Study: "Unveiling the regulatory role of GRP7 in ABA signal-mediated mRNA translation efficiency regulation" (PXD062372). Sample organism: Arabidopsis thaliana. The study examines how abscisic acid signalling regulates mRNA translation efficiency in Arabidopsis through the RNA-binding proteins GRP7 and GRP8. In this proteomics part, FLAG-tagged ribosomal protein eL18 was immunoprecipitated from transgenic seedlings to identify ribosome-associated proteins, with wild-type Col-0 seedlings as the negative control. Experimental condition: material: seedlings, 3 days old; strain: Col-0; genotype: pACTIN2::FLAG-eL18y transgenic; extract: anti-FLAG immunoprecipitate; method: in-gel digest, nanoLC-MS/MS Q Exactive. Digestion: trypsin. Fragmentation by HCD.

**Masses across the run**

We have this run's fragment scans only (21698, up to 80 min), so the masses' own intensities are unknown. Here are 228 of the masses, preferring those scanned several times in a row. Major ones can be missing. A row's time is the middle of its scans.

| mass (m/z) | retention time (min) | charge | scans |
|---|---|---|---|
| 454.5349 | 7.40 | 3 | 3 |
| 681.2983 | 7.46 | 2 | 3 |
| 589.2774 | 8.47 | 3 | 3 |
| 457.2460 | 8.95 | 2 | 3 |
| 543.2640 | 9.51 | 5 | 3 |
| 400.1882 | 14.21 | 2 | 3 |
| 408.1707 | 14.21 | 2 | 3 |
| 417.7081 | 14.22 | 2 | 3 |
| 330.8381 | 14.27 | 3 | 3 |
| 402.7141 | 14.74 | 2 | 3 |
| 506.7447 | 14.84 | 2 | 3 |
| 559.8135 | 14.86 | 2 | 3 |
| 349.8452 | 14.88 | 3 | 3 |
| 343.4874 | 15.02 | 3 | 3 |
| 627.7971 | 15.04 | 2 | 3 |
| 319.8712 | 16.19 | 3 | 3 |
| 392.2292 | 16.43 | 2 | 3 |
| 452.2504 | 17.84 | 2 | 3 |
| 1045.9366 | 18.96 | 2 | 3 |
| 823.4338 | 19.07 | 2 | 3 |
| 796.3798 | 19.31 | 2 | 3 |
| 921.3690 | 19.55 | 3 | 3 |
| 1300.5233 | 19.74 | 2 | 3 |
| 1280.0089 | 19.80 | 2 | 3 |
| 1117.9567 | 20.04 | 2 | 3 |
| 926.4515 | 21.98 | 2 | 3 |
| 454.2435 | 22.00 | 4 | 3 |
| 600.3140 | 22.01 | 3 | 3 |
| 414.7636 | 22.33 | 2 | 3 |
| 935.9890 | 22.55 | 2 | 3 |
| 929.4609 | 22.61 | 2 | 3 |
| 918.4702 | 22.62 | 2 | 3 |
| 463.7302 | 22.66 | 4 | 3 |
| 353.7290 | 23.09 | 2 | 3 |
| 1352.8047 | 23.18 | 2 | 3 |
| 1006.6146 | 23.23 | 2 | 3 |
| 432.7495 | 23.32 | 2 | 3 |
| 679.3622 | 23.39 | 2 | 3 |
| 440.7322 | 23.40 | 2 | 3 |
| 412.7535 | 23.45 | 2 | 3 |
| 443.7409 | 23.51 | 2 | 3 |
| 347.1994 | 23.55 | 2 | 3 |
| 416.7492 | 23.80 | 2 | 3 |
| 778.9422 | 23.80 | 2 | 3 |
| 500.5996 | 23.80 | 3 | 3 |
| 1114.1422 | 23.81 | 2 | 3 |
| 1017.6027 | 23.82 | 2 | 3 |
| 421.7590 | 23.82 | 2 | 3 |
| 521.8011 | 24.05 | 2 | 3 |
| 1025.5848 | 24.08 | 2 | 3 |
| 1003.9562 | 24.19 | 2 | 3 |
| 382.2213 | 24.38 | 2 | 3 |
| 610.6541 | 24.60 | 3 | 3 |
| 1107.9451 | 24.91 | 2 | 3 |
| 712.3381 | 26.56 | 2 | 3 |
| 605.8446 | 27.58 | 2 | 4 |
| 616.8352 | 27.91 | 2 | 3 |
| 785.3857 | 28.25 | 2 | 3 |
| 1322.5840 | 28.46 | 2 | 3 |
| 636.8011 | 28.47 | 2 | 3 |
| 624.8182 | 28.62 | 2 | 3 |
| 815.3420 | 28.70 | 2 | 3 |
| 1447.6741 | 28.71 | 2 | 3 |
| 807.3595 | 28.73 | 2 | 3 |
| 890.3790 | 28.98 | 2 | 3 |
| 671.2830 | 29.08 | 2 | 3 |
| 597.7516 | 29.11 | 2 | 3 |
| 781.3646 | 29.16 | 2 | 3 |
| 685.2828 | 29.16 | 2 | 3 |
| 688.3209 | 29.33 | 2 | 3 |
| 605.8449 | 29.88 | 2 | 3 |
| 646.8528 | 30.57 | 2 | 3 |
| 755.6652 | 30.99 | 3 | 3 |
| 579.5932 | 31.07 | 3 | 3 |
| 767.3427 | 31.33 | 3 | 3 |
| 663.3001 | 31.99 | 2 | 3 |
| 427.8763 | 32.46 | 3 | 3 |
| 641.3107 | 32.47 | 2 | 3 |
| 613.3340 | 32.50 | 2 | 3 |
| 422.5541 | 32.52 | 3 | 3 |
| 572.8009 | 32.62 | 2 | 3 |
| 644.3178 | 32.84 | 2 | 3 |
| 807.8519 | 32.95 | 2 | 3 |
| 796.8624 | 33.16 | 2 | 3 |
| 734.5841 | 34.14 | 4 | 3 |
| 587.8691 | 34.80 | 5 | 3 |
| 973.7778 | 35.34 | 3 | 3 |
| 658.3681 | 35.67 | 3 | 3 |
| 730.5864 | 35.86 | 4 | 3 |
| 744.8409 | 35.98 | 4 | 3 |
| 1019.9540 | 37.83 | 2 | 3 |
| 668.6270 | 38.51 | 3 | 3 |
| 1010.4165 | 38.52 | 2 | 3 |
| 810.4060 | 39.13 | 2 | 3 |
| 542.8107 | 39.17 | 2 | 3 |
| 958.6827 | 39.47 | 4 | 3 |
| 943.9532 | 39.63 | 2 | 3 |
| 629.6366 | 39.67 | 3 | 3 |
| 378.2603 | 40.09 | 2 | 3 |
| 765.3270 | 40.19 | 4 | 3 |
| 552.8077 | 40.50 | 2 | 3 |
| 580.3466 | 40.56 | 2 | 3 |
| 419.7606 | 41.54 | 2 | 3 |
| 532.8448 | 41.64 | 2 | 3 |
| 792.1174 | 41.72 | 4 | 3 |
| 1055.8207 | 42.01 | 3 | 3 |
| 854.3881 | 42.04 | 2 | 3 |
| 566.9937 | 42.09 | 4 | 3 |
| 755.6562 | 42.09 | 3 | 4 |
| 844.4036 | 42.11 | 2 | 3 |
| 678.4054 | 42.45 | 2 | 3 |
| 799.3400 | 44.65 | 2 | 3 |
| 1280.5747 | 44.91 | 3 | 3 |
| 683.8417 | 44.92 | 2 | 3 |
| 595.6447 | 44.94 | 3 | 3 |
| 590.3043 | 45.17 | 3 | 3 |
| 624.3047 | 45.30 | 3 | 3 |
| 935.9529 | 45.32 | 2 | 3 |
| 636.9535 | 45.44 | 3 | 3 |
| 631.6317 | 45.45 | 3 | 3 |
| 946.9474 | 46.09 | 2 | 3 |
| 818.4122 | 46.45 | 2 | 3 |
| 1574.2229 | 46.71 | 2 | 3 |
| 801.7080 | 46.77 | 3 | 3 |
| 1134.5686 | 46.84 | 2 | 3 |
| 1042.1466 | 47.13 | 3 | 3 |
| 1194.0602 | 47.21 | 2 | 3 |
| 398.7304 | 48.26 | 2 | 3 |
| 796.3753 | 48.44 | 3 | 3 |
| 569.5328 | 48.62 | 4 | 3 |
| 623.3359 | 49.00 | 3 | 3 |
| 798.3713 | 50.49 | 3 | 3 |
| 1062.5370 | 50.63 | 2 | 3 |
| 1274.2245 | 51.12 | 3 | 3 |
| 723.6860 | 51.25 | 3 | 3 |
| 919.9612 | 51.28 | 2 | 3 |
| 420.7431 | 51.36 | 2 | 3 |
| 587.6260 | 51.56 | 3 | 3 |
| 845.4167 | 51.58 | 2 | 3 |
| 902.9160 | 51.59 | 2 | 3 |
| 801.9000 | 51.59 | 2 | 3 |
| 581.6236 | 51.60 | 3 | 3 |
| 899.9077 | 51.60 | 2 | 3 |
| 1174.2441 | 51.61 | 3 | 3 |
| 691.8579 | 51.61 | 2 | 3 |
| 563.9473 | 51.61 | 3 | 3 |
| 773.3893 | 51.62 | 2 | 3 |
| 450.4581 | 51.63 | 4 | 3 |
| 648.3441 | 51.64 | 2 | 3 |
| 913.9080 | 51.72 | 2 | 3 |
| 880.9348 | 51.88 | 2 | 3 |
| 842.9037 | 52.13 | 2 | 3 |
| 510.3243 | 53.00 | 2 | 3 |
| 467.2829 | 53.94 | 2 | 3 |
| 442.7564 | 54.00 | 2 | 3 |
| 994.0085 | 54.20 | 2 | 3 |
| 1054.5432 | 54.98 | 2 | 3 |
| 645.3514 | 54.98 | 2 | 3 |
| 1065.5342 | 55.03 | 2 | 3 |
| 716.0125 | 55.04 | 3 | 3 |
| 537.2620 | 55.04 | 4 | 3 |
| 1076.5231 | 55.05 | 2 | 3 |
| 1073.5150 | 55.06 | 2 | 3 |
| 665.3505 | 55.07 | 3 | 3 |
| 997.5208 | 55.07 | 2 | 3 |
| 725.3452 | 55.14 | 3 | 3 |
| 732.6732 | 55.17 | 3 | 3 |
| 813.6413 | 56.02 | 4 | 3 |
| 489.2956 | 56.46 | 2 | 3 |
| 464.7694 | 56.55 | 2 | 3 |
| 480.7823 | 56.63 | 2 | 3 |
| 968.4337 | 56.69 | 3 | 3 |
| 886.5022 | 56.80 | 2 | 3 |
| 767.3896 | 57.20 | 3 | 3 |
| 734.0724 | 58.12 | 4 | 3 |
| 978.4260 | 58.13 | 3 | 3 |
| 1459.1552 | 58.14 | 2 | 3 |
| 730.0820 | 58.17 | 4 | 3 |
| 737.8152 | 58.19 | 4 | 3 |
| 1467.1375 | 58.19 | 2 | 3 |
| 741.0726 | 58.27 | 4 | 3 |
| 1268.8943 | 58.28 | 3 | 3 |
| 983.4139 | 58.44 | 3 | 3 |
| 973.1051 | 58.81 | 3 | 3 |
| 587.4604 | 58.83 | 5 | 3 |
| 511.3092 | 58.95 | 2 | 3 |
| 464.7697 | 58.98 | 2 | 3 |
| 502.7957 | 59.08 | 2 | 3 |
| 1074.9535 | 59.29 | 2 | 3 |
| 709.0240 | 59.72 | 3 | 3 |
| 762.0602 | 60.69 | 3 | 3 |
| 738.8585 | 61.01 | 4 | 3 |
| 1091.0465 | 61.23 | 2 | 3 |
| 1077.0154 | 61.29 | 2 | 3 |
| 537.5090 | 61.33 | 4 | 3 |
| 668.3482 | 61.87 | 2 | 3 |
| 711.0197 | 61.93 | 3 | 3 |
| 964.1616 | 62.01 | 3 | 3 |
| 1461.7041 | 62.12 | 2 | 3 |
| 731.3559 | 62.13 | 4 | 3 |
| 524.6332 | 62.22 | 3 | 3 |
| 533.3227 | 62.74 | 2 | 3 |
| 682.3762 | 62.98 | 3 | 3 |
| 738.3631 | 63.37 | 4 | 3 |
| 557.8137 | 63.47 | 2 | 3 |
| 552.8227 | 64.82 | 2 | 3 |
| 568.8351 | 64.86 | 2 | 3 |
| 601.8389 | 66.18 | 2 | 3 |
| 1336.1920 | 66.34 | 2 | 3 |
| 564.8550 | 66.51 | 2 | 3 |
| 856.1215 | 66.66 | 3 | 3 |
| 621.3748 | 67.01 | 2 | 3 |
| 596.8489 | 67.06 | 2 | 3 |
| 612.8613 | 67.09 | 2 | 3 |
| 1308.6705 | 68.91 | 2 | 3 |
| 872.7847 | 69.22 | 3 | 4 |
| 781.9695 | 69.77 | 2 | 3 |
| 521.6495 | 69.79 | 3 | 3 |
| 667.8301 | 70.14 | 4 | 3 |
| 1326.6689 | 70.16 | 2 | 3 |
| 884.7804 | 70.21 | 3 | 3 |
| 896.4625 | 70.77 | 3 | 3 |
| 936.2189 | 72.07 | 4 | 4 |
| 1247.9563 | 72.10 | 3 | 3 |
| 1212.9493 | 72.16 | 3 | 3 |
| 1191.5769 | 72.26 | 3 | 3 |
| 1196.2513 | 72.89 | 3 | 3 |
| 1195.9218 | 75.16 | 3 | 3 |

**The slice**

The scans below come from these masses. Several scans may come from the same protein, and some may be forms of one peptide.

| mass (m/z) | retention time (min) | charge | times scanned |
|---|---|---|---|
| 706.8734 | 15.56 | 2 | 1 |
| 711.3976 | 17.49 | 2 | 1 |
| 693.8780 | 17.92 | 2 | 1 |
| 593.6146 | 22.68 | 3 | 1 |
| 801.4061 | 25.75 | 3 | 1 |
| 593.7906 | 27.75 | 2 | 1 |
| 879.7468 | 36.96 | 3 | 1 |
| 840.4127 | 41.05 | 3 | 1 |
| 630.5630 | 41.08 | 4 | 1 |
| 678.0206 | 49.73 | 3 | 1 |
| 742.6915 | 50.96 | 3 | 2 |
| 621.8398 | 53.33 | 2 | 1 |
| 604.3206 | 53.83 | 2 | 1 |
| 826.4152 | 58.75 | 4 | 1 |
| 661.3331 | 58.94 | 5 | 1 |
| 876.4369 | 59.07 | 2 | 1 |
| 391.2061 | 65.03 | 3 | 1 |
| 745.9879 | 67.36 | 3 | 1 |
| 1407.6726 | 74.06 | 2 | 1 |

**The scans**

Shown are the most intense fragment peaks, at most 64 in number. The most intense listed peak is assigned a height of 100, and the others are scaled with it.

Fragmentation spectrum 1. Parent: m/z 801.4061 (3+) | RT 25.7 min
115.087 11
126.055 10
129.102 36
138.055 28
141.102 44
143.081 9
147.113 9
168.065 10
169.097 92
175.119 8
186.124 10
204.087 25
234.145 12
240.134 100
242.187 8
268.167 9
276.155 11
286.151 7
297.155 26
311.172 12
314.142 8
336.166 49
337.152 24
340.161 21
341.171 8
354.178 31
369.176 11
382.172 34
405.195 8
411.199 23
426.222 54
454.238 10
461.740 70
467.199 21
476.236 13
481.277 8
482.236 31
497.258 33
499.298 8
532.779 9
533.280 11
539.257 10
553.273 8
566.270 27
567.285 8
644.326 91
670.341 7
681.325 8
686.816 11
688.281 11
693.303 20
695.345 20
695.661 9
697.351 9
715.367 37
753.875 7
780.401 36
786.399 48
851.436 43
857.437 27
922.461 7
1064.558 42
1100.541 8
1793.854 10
Match: VGAGGGGGAPVAAAAPAAGGGAAAAPAAEEK
Assignment confidence: 90%
Other possibilities: nothing close
Source protein: Large ribosomal subunit protein P1w (RPP1A, Q8LCW9)
Fragment assignments:
int AAP: 240.13
y6: 644.33
y8: 786.40
b12: 851.44
b15: 1064.56
y7: 715.37
a2: 129.10
b11: 780.40
int PAAGG: 354.18
y9: 857.44
b9-18: 566.27
int PAAG: 297.16
int PAAGGG: 411.20
y4: 476.24
int AAAP: 311.17
y2: 276.16
int PAAE: 369.18
int APV: 268.17
y1: 147.11
y7-18: 697.35
int PVAAAA: 481.28
y3: 405.20
b10: 681.33

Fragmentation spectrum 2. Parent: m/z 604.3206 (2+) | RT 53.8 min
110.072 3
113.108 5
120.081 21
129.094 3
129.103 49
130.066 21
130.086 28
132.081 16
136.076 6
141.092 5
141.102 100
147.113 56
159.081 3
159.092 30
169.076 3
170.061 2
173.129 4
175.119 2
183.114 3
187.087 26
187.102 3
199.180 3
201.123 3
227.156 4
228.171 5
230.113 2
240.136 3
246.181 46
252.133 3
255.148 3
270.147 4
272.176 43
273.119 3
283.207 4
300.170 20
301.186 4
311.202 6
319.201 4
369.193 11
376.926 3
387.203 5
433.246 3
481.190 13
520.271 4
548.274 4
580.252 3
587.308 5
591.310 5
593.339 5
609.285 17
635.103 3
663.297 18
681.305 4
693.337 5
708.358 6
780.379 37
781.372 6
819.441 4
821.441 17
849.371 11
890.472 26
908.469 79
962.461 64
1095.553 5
Match: LWSLVPEDVK and a sodium ion in place of a proton (+21.982 Da), position not fixed by the fragments
Assignment confidence: 90%
Other possibilities: nothing close
Source protein: Large ribosomal subunit protein uL15y (RPL27AB, Q9LR33) (or a close relative)
Fragment assignments:
y8: 908.47
b8: 962.46
y1: 147.11
y1-18: 129.10
y2: 246.18
a2: 272.18
imm. W: 159.09
y1-17: 130.09
b2: 300.17
y5: 609.29
y7: 821.44
b3-18: 369.19
y6: 708.36
b3: 387.20
y2-18: 228.17
int SL-28: 173.13
int SL: 201.12
int SL-18: 183.11

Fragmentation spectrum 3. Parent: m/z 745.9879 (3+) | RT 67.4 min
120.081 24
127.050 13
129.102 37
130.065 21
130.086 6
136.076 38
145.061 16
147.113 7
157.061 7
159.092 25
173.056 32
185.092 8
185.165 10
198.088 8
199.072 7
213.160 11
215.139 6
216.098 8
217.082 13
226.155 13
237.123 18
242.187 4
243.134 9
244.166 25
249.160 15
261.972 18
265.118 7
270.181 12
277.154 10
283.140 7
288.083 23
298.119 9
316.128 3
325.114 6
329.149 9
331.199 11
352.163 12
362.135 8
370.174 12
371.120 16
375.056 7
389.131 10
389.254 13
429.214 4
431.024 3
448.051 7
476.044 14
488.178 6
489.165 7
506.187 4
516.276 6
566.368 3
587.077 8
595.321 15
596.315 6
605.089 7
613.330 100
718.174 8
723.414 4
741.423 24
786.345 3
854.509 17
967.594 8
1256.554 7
Match: unassigned

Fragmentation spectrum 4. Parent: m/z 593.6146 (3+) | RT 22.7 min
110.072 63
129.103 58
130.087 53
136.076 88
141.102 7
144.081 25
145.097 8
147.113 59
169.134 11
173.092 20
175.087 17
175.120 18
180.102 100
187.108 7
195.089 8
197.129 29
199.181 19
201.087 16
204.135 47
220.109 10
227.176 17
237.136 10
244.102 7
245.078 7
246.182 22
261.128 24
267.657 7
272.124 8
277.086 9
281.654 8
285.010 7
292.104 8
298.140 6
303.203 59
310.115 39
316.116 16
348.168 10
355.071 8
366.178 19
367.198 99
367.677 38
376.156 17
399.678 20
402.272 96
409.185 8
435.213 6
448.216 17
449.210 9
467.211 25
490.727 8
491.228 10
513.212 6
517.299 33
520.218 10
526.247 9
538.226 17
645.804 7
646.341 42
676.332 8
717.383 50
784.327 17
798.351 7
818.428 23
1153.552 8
Match: LM(+15.99)EVHGDYTAEDVGVK
Assignment confidence: 99%
Other possibilities: nothing close
Source protein: Small ribosomal subunit protein eS1y (RPS3AB, Q42262)
Fragment assignments:
y4: 402.27
imm. Y: 136.08
imm. H: 110.07
y3: 303.20
y1: 147.11
y1-18: 129.10
y1-17: 130.09
y7: 717.38
y6: 646.34
int HGD: 310.12
y5: 517.30
b2-64: 197.13
b2: 261.13
y8: 818.43
y2: 246.18
int TA: 173.09
b7^2: 399.68
int EVH: 366.18
int M(+15.99)EV: 376.16
int AED: 316.12
int AE: 201.09
int EVH-18: 348.17
int VH: 237.14
int M(+15.99)E: 277.09
int HG: 195.09
int DVG: 272.12
y11: 1153.55
int VHGD: 409.19
int TA-28: 145.10
y12^2: 645.80
b7: 798.35
int ED: 245.08
int M(+15.99)EVH: 513.21

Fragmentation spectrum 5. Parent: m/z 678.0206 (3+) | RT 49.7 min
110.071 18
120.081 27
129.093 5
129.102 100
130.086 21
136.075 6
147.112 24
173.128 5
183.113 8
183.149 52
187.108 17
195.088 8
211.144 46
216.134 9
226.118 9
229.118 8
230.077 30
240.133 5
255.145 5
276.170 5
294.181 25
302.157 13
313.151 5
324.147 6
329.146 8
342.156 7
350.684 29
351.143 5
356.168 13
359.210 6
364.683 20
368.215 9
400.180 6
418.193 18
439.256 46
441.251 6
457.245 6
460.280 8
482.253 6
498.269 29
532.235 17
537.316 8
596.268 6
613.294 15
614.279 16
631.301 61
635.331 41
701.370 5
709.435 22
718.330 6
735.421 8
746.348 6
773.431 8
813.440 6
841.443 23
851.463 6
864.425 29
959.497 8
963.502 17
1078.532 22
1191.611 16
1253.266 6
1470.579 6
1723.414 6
Match: SSKDNVPLIDVTQHGFFK
Assignment confidence: 99%
Other possibilities: nothing close
Source protein: Large ribosomal subunit protein uL15y (RPL27AB, Q9LR33)
Fragment assignments:
y1-18: 129.10
b6: 631.30
int PL-28: 183.15
int PL: 211.14
int PLID: 439.26
y5: 635.33
int DN: 230.08
y4: 498.27
y7: 864.43
imm. F: 120.08
y2: 294.18
y1: 147.11
b8: 841.44
y9: 1078.53
y1-17: 130.09
b7^2: 364.68
b4: 418.19
imm. H: 110.07
y8: 963.50
b5: 532.24
y10: 1191.61
b6-17: 614.28
b6-18: 613.29
b7-17^2: 356.17
int SK: 216.13
int ID: 229.12
int DNV: 329.15
int HG: 195.09
int HGF: 342.16
y3: 441.25
y8^2: 482.25
a8: 813.44
b4-18: 400.18
y6-17: 746.35
y12^2: 701.37
y2-18: 276.17

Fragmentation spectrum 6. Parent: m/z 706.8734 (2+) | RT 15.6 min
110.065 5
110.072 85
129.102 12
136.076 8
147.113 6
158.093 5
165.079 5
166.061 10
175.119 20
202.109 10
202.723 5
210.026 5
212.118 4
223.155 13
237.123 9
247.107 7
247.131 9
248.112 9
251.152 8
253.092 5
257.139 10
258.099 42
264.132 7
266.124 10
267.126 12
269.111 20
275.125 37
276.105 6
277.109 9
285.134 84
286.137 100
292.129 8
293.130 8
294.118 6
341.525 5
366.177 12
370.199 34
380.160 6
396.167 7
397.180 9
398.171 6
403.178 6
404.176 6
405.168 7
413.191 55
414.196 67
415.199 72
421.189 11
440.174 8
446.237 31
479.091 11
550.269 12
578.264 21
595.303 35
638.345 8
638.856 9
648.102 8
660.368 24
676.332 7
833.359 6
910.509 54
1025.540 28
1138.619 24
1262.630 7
Match: HHIDHITIPSSR
Assignment confidence: 99%
Other possibilities: nothing close
Source protein: Isoleucine--tRNA ligase, cytoplasmic (At4g10320, F4JLM5)
Fragment assignments:
imm. H: 110.07
y8: 910.51
b2: 275.13
b3-18: 370.20
y4: 446.24
y9: 1025.54
y10: 1138.62
y6: 660.37
y1: 175.12
int HID: 366.18
a2: 247.13
y11^2: 638.35
y1-17: 158.09

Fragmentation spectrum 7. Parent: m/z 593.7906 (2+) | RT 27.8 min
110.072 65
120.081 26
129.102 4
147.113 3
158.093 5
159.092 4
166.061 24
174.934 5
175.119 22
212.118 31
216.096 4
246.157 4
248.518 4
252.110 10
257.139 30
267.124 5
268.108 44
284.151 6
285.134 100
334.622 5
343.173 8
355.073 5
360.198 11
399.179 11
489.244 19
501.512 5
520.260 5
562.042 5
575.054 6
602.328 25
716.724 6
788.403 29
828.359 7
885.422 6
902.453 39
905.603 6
Match: FHNWLENAR
Assignment confidence: 99%
Other possibilities: nothing close
Source protein: Isoleucine--tRNA ligase, cytoplasmic (At4g10320, F4JLM5)
Fragment assignments:
b2: 285.13
imm. H: 110.07
y7: 902.45
a2: 257.14
y6: 788.40
imm. F: 120.08
y5: 602.33
y1: 175.12
y4: 489.24
y3: 360.20
b3: 399.18
int HN: 252.11
y3-17: 343.17
y7-17: 885.42
b2-18: 267.12
y8^2: 520.26
y1-17: 158.09
y2: 246.16
imm. W: 159.09

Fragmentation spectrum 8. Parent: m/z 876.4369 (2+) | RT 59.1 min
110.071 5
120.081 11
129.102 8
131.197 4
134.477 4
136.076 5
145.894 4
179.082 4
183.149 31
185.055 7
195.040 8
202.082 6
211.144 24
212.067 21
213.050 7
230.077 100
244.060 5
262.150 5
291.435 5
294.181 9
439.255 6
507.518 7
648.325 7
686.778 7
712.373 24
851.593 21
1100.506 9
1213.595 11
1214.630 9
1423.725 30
Match: DNVPLIDVTQHGFFK, carrying a sodium ion in place of a proton (+21.982 Da) at an undetermined site
Assignment confidence: 40%
Other possibilities: nothing close
Source protein: Large ribosomal subunit protein uL15y (RPL27AB, Q9LR33) (or a close relative), if the peptide is right
Fragment assignments:
b2: 230.08
int PL-28: 183.15
y12: 1423.73
y12^2: 712.37
int PL: 211.14
b2-18: 212.07
imm. F: 120.08
y10: 1213.60
y2: 294.18
y9: 1100.51
y1-18: 129.10
b2-17: 213.05
a2: 202.08
imm. H: 110.07

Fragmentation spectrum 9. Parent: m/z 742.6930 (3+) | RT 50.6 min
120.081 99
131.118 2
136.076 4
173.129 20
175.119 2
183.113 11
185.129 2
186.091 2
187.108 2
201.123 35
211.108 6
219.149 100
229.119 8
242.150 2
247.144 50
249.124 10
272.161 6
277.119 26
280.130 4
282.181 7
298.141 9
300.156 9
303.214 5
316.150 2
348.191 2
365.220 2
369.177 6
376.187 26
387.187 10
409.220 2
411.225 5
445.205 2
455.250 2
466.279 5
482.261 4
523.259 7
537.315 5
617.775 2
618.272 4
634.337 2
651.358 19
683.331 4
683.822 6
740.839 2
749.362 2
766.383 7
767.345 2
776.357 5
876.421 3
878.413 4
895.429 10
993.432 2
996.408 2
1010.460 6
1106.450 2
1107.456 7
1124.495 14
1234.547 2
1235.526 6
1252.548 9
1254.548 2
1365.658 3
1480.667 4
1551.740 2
Match: VFEVSLADLQNDEDNAYRK
Assignment confidence: 99%
Other possibilities: nothing close
Source protein: Small ribosomal subunit protein eS1y (RPS3AB, Q42262)
Fragment assignments:
a2: 219.15
imm. F: 120.08
b2: 247.14
int SL: 201.12
int FE: 277.12
b3: 376.19
int SL-28: 173.13
y5: 651.36
y9: 1124.50
int SL-18: 183.11
y7: 895.43
int SLAD: 387.19
int FE-28: 249.12
int EVS-18: 298.14
int LAD: 300.16
y10: 1252.55
int EV: 229.12
y6: 766.38
y10-17: 1235.53
int SLA: 272.16
int EV-18: 211.11
y8: 1010.46
y13^2: 776.36
y2: 303.21
y4: 537.32
y3: 466.28
y12: 1480.67
y11^2: 683.33
imm. Y: 136.08
y10-17^2: 618.27
y15^2: 876.42
int LQ: 242.15
a3: 348.19
y12^2: 740.84
y10-18^2: 617.78
y6-17: 749.36
y13-18^2: 767.35
y10-18: 1234.55
int LA: 185.13
y5-17: 634.34
int VS: 187.11
y8-17: 993.43
int EVS: 316.15

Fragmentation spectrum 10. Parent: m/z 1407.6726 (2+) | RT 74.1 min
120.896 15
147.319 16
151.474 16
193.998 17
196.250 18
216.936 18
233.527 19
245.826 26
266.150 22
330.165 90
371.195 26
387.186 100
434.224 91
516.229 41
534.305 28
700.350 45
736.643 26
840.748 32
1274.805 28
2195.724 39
Match: (+42.01)-STVGELAC(+57.02)SYAVM(+15.99)ILEDEGIAITADK
Assignment confidence: 60%
Other possibilities: nothing close
Source protein: Large ribosomal subunit protein P1w (RPP1A, Q8LCW9) (or a close relative), if the peptide is right
Fragment assignments:
b4: 387.19
y4: 434.22
b3: 330.17
b7: 700.35
b5: 516.23
int GELA: 371.20

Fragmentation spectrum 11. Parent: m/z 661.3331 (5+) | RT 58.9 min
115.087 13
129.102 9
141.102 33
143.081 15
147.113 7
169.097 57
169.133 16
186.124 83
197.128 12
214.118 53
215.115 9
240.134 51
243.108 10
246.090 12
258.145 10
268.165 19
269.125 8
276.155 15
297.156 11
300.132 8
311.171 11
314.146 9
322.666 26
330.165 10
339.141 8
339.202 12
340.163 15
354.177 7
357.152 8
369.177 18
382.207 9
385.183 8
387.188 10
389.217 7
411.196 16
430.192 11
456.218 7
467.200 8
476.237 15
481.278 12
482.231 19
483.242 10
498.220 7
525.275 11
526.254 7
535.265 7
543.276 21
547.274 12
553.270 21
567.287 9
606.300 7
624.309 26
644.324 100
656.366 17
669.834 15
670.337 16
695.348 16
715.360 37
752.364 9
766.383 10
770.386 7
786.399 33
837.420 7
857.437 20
Compared with scan 1, the neutral mass is about 900.43 Da heavier. The peaks in common include that scan's y1, y2, y4, y6, y7, y8 and y9.
Match: NVTDLIMNVGAGGGGGAPVAAAAPAAGGGAAAAPAAEEK
Assignment confidence: 90%
Other possibilities: nothing close
Source protein: Large ribosomal subunit protein P1w (RPP1A, Q8LCW9)
Fragment assignments:
y6: 644.32
a2: 186.12
int AP: 169.10
b2: 214.12
int AAP: 240.13
y7: 715.36
y8: 786.40
int AP-28: 141.10
y6^2: 322.67
b5: 543.28
y9: 857.44
int APV: 268.17
int PAAE: 369.18
b6: 656.37
int PAAGGG: 411.20
int PV-28: 169.13
y16^2+i: 670.34
y4: 476.24
int AA: 143.08
y2: 276.16
y16^2: 669.83
int AA-28: 115.09
int MN: 246.09
int APVA: 339.20
int PV: 197.13
int PVAAAA: 481.28
y5: 547.27
int AAAP: 311.17
b4: 430.19
b3-18: 297.16
int GAGG: 243.11
y2-18: 258.15
y3-18: 387.19
int TDL: 330.17
y1-18: 129.10
int PAAGG: 354.18
b5-17: 526.25
int PAAEE: 498.22
y1: 147.11

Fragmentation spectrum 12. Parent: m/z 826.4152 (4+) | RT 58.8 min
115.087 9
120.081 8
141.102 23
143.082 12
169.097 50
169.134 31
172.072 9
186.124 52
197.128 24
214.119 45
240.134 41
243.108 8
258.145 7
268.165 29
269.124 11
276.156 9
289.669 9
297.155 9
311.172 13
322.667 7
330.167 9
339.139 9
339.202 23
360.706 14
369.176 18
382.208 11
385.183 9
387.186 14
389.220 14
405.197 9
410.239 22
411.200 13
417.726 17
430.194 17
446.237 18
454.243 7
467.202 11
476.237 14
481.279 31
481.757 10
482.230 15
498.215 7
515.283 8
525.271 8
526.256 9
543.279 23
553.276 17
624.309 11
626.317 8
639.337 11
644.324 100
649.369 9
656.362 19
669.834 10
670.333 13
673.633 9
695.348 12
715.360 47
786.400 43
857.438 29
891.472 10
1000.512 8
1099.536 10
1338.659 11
Same neutral mass as scan 11, in a different charge state and at about the same time. Shared peaks include scan 11's y2, y4, y6, y6^2, y7, y8, y9 and y16^2.
Match: NVTDLIMNVGAGGGGGAPVAAAAPAAGGGAAAAPAAEEK
Assignment confidence: 90%
Other possibilities: nothing close
Source protein: Large ribosomal subunit protein P1w (RPP1A, Q8LCW9)
Fragment assignments:
y6: 644.32
a2: 186.12
int AP: 169.10
y7: 715.36
b2: 214.12
y8: 786.40
int AAP: 240.13
int PV-28: 169.13
int PVAAAA: 481.28
int APV: 268.17
y9: 857.44
int PV: 197.13
int APVA: 339.20
int AP-28: 141.10
b5: 543.28
int PVAAA: 410.24
b6: 656.36
int PAAE: 369.18
b4: 430.19
y4: 476.24
y3-18: 387.19
int AAAP: 311.17
int PAAGGG: 411.20
y16^2+i: 670.33
int AA: 143.08
y16: 1338.66
b6-17: 639.34
y16^2: 669.83
y13: 1099.54
int TDL: 330.17
b3-18: 297.16
int AA-28: 115.09
y2: 276.16
y3: 405.20
b5-17: 526.26
int GGG: 172.07
a5: 515.28
b5-18: 525.27
int GAGG: 243.11
y6-18: 626.32
b9: 1000.51
y6^2: 322.67
y2-18: 258.15

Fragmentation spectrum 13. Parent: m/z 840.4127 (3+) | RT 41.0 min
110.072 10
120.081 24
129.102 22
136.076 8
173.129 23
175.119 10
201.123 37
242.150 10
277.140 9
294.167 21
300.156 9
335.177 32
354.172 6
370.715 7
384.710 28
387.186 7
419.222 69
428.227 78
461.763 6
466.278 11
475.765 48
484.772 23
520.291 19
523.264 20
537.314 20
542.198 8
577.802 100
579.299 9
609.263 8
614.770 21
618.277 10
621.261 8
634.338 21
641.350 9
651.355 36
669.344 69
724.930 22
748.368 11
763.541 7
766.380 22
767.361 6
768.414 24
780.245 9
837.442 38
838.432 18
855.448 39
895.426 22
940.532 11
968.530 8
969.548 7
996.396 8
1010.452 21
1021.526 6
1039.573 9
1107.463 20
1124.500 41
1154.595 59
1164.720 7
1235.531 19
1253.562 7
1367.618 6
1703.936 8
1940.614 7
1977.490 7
Relative to scan 9, this peptide measures about 293.16 Da heavier. Shared peaks include that scan's y3, y4, y5, y6, y7, y8 and y9. Shifted by that mass: scan 9's b3 to 669.34 (b5 here).
Match: HRVFEVSLADLQNDEDNAYRK
Assignment confidence: 99%
Other possibilities: nothing close
Source protein: Small ribosomal subunit protein eS1y (RPS3AB, Q42262)
Fragment assignments:
b10^2: 577.80
b7^2: 428.23
b5: 669.34
b7-18^2: 419.22
b10: 1154.60
b8-18^2: 475.77
y9: 1124.50
b7: 855.45
b7-18: 837.44
int SL: 201.12
y5: 651.36
b5^2: 335.18
b6^2: 384.71
b6: 768.41
imm. F: 120.08
int SL-28: 173.13
b8^2: 484.77
y1-18: 129.10
y7: 895.43
y6: 766.38
b11^2: 634.34
y8: 1010.45
b2: 294.17
y9-17: 1107.46
y4: 537.31
b9^2: 520.29
y10-17: 1235.53
y3: 466.28
y6-18: 748.37
a8: 940.53
int LQ: 242.15
imm. H: 110.07
b2-17: 277.14
b9: 1039.57
int LAD: 300.16
a5: 641.35
imm. Y: 136.08
b8: 968.53
int SLAD: 387.19

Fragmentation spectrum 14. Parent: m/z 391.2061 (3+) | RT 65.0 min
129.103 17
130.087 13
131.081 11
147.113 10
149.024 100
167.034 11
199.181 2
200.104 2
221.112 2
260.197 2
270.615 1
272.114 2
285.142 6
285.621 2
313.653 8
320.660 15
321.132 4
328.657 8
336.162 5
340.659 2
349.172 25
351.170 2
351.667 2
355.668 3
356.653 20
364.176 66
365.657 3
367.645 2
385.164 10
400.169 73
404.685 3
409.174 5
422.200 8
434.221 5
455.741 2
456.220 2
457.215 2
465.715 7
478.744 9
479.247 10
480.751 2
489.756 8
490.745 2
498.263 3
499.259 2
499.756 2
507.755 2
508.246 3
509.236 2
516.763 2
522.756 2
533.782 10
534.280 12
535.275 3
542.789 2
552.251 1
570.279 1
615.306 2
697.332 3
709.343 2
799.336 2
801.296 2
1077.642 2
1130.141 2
Match: SKM(+15.99)S(+27.99)YASILK
Assignment confidence: 80%
Other possibilities: nothing close
Source protein: Uncharacterized protein (AN1_LOCUS24596, A0A5S9YAR6), if the peptide is right
Fragment assignments:
b7^2: 400.17
b6^2: 356.65
y1-18: 129.10
y1-17: 130.09
y9-17^2: 534.28
y9-18^2: 533.78
y1: 147.11
y8^2+i: 479.25
y8^2: 478.74
b5^2: 321.13
y2: 260.20
b7: 799.34
y9^2: 542.79

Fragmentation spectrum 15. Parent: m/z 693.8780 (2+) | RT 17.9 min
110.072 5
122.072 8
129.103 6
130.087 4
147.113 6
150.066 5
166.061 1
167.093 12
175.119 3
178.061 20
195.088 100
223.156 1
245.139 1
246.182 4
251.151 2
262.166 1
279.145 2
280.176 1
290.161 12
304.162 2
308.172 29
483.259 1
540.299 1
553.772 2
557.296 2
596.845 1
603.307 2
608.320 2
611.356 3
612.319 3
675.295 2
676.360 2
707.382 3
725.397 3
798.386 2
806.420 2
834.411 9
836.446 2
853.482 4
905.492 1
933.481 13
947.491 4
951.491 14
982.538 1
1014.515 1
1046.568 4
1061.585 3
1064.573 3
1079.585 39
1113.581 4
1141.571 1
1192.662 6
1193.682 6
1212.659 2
Match: GHLPENKPFVVK with a sodium ion in place of a proton (+21.982 Da); the site is not settled
Assignment confidence: 90%
Other possibilities: nothing close
Source protein: Large ribosomal subunit protein uL15y (RPL27AB, Q9LR33) (or a close relative)
Fragment assignments:
b2: 195.09
y9: 1079.59
b3: 308.17
a2: 167.09
b3-18: 290.16
y1: 147.11
y10: 1192.66
y1-18: 129.10
imm. H: 110.07
y2: 246.18
y1-17: 130.09
a10: 1113.58
y9-18: 1061.59
b11-17^2: 612.32
b7: 798.39
int HL: 251.15
y8: 982.54
y8-17^2: 483.26
b10: 1141.57
y9^2: 540.30
y10^2: 596.85
a3: 280.18
int HL-28: 223.16

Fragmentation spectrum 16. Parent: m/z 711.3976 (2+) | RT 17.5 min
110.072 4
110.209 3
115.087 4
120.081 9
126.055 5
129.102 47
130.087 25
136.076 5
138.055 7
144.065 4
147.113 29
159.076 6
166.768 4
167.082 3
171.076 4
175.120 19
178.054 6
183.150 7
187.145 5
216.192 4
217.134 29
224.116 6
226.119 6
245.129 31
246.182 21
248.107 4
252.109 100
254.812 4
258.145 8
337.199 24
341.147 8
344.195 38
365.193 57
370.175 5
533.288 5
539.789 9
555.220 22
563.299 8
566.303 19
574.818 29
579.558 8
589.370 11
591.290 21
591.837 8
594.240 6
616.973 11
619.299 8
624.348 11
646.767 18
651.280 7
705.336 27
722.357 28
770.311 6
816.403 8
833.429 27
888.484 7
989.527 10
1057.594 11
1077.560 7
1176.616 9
Match: GH(+57.02)LPENKPFVVK
Assignment confidence: 40%
Other possibilities: (+57.02)-GHLPENKPFVVK (confidence 35%)
The doubt is over which residue is modified.
Source protein: Large ribosomal subunit protein uL15y (RPL27AB, Q9LR33) (or a close relative), if the peptide is right
Fragment assignments (top candidate):
b2: 252.11
b3: 365.19
y1-18: 129.10
int PFV: 344.20
int PF: 245.13
y1: 147.11
int PF-28: 217.13
b7: 833.43
b6: 705.34
y1-17: 130.09
a3: 337.20
y2: 246.18
b5: 591.29
y9: 1057.59
y5: 589.37
b10: 1176.62
imm. F: 120.08
b7-17: 816.40
int PEN: 341.15
b9: 1077.56
a2: 224.12
imm. H: 110.07

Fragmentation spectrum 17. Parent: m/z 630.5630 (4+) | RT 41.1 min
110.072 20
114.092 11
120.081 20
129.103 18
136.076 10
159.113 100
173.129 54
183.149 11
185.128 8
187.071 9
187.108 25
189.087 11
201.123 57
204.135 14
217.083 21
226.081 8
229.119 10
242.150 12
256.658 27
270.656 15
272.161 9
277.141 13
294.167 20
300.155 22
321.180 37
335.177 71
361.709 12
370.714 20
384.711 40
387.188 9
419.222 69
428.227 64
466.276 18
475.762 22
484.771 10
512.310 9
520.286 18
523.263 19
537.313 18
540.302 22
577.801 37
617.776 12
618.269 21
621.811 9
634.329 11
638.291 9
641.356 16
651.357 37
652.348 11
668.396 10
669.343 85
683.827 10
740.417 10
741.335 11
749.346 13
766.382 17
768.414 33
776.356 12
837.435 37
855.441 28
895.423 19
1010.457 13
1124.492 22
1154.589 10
Same neutral mass as scan 13, at another charge and at about the same time. Recurring here: scan 13's b10^2, y3, y4, y5, y6, y7, y8 and y9.
Match: HRVFEVSLADLQNDEDNAYRK
Assignment confidence: 99%
Other possibilities: nothing close
Source protein: Small ribosomal subunit protein eS1y (RPS3AB, Q42262)
Fragment assignments:
int VS-28: 159.11
b5: 669.34
b5^2: 335.18
b7-18^2: 419.22
b7^2: 428.23
int SL: 201.12
int SL-28: 173.13
b6^2: 384.71
b7-18: 837.44
b10^2: 577.80
y5: 651.36
b6: 768.41
b7: 855.44
int VS: 187.11
int LAD: 300.16
b4: 540.30
b8-18^2: 475.76
y9: 1124.49
y10-17^2: 618.27
b2: 294.17
imm. F: 120.08
imm. H: 110.07
y7: 895.42
y3: 466.28
y1-18: 129.10
b9^2: 520.29
y4: 537.31
y6: 766.38
b4^2: 270.66
y8: 1010.46
b2-17: 277.14
int LQ: 242.15
y13^2: 776.36
y10-18^2: 617.78
y5-17: 634.33
imm. Y: 136.08
int EV: 229.12
b8^2: 484.77
a6: 740.42
b10: 1154.59
int AD: 187.07
int SLA: 272.16
int SLAD: 387.19
a4: 512.31
int LA: 185.13

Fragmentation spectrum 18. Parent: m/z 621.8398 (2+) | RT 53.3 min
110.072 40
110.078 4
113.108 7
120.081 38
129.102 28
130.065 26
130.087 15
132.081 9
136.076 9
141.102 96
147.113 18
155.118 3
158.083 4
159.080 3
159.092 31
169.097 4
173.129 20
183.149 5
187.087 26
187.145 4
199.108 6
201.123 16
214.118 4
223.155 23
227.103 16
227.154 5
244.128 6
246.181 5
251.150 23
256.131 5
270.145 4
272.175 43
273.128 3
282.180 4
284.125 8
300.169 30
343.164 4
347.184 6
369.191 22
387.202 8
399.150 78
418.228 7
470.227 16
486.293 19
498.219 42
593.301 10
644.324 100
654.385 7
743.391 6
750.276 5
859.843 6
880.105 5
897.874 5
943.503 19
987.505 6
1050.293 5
Against scan 2, the neutral mass is about 35.04 Da heavier. Recurring here: that scan's b2, b3, y1 and y2. Shifted by that mass: that scan's y5 to 644.32, y6 to 743.39, y8 to 943.50.
Match: LWSLVPED(+57.02)VK
Assignment confidence: 70%
Other possibilities: nothing close
Source protein: Large ribosomal subunit protein uL15y (RPL27AB, Q9LR33) (or a close relative), if the peptide is right
Fragment assignments:
y5: 644.32
int PED(+57.02): 399.15
a2: 272.18
int VPED(+57.02): 498.22
imm. W: 159.09
b2: 300.17
y1-18: 129.10
b3-18: 369.19
y8: 943.50
y1: 147.11
y1-17: 130.09
b3: 387.20
y3: 418.23
y6: 743.39
y2: 246.18

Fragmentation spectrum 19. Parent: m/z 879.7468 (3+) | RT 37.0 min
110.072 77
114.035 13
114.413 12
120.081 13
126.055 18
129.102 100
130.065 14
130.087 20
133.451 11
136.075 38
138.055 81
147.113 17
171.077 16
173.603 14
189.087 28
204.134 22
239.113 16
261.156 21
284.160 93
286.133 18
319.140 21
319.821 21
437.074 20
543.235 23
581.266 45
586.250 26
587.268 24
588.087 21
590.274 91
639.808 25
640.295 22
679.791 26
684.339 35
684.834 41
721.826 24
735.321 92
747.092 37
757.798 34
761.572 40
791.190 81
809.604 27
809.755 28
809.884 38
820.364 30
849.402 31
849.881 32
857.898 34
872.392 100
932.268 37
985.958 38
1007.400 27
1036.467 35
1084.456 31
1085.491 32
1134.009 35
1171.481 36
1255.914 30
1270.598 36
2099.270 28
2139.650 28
Match: no reliable match

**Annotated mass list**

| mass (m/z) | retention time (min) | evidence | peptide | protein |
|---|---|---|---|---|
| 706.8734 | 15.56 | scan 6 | HHIDHITIPSSR | At4g10320 |
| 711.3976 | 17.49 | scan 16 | GH(+57.02)LPENKPFVVK (only a guess) | RPL27AB (or a close relative), if the peptide is right |
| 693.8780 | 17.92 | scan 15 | GHLPENKPFVVK with a sodium ion in place of a proton (+21.982 Da) (unlocalised) | RPL27AB (or a close relative) |
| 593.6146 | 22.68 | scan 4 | LM(+15.99)EVHGDYTAEDVGVK | RPS3AB |
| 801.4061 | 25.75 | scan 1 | VGAGGGGGAPVAAAAPAAGGGAAAAPAAEEK | RPP1A |
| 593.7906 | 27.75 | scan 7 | FHNWLENAR | At4g10320 |
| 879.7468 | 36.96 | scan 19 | not assigned | - |
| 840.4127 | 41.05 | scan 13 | HRVFEVSLADLQNDEDNAYRK | RPS3AB |
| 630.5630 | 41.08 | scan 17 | HRVFEVSLADLQNDEDNAYRK | RPS3AB |
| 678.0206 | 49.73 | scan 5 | SSKDNVPLIDVTQHGFFK | RPL27AB |
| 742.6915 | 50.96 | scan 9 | VFEVSLADLQNDEDNAYRK | RPS3AB |
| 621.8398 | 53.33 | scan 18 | LWSLVPED(+57.02)VK (uncertain) | RPL27AB (or a close relative), if the peptide is right |
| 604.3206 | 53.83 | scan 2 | LWSLVPEDVK, carrying a sodium ion in place of a proton (+21.982 Da) at an undetermined site | RPL27AB (or a close relative) |
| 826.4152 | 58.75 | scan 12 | NVTDLIMNVGAGGGGGAPVAAAAPAAGGGAAAAPAAEEK | RPP1A |
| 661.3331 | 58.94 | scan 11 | NVTDLIMNVGAGGGGGAPVAAAAPAAGGGAAAAPAAEEK | RPP1A |
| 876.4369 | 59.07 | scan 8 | DNVPLIDVTQHGFFK + a sodium ion in place of a proton (+21.982 Da) (site open) (only a guess) | RPL27AB (or a close relative), if the peptide is right |
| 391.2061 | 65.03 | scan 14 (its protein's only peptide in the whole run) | SKM(+15.99)S(+27.99)YASILK (uncertain) | Uncharacterized protein (A0A5S9YAR6), if the peptide is right (rests on one peptide) |
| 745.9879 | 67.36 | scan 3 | not assigned | - |
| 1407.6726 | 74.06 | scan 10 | (+42.01)-STVGELAC(+57.02)SYAVM(+15.99)ILEDEGIAITADK (uncertain) | RPP1A (or a close relative), if the peptide is right |

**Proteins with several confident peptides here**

- Scans 1, 11 and 12: 2 peptides of Large ribosomal subunit protein P1w (RPP1A, Q8LCW9). These scans cover residues 55-93 of its 112 residues. Scan 10 may belong here too.
- Scans 2, 5 and 15: 3 peptides of Large ribosomal subunit protein uL15y (RPL27AB, Q9LR33). These scans cover residues 78-87, 90-107 and 112-123 of its 146 residues. 2 of the peptides could also come from a close relative. Scans 8, 16 and 18 may belong here too.
- Scans 4, 9, 13 and 17: 3 peptides of Small ribosomal subunit protein eS1y (RPS3AB, Q42262). These scans cover residues 63-83 and 228-243 of its 262 residues.
- Scans 6 and 7: 2 peptides of Isoleucine--tRNA ligase, cytoplasmic (At4g10320, F4JLM5). These scans cover residues 475-483 and 531-542 of its 1190 residues.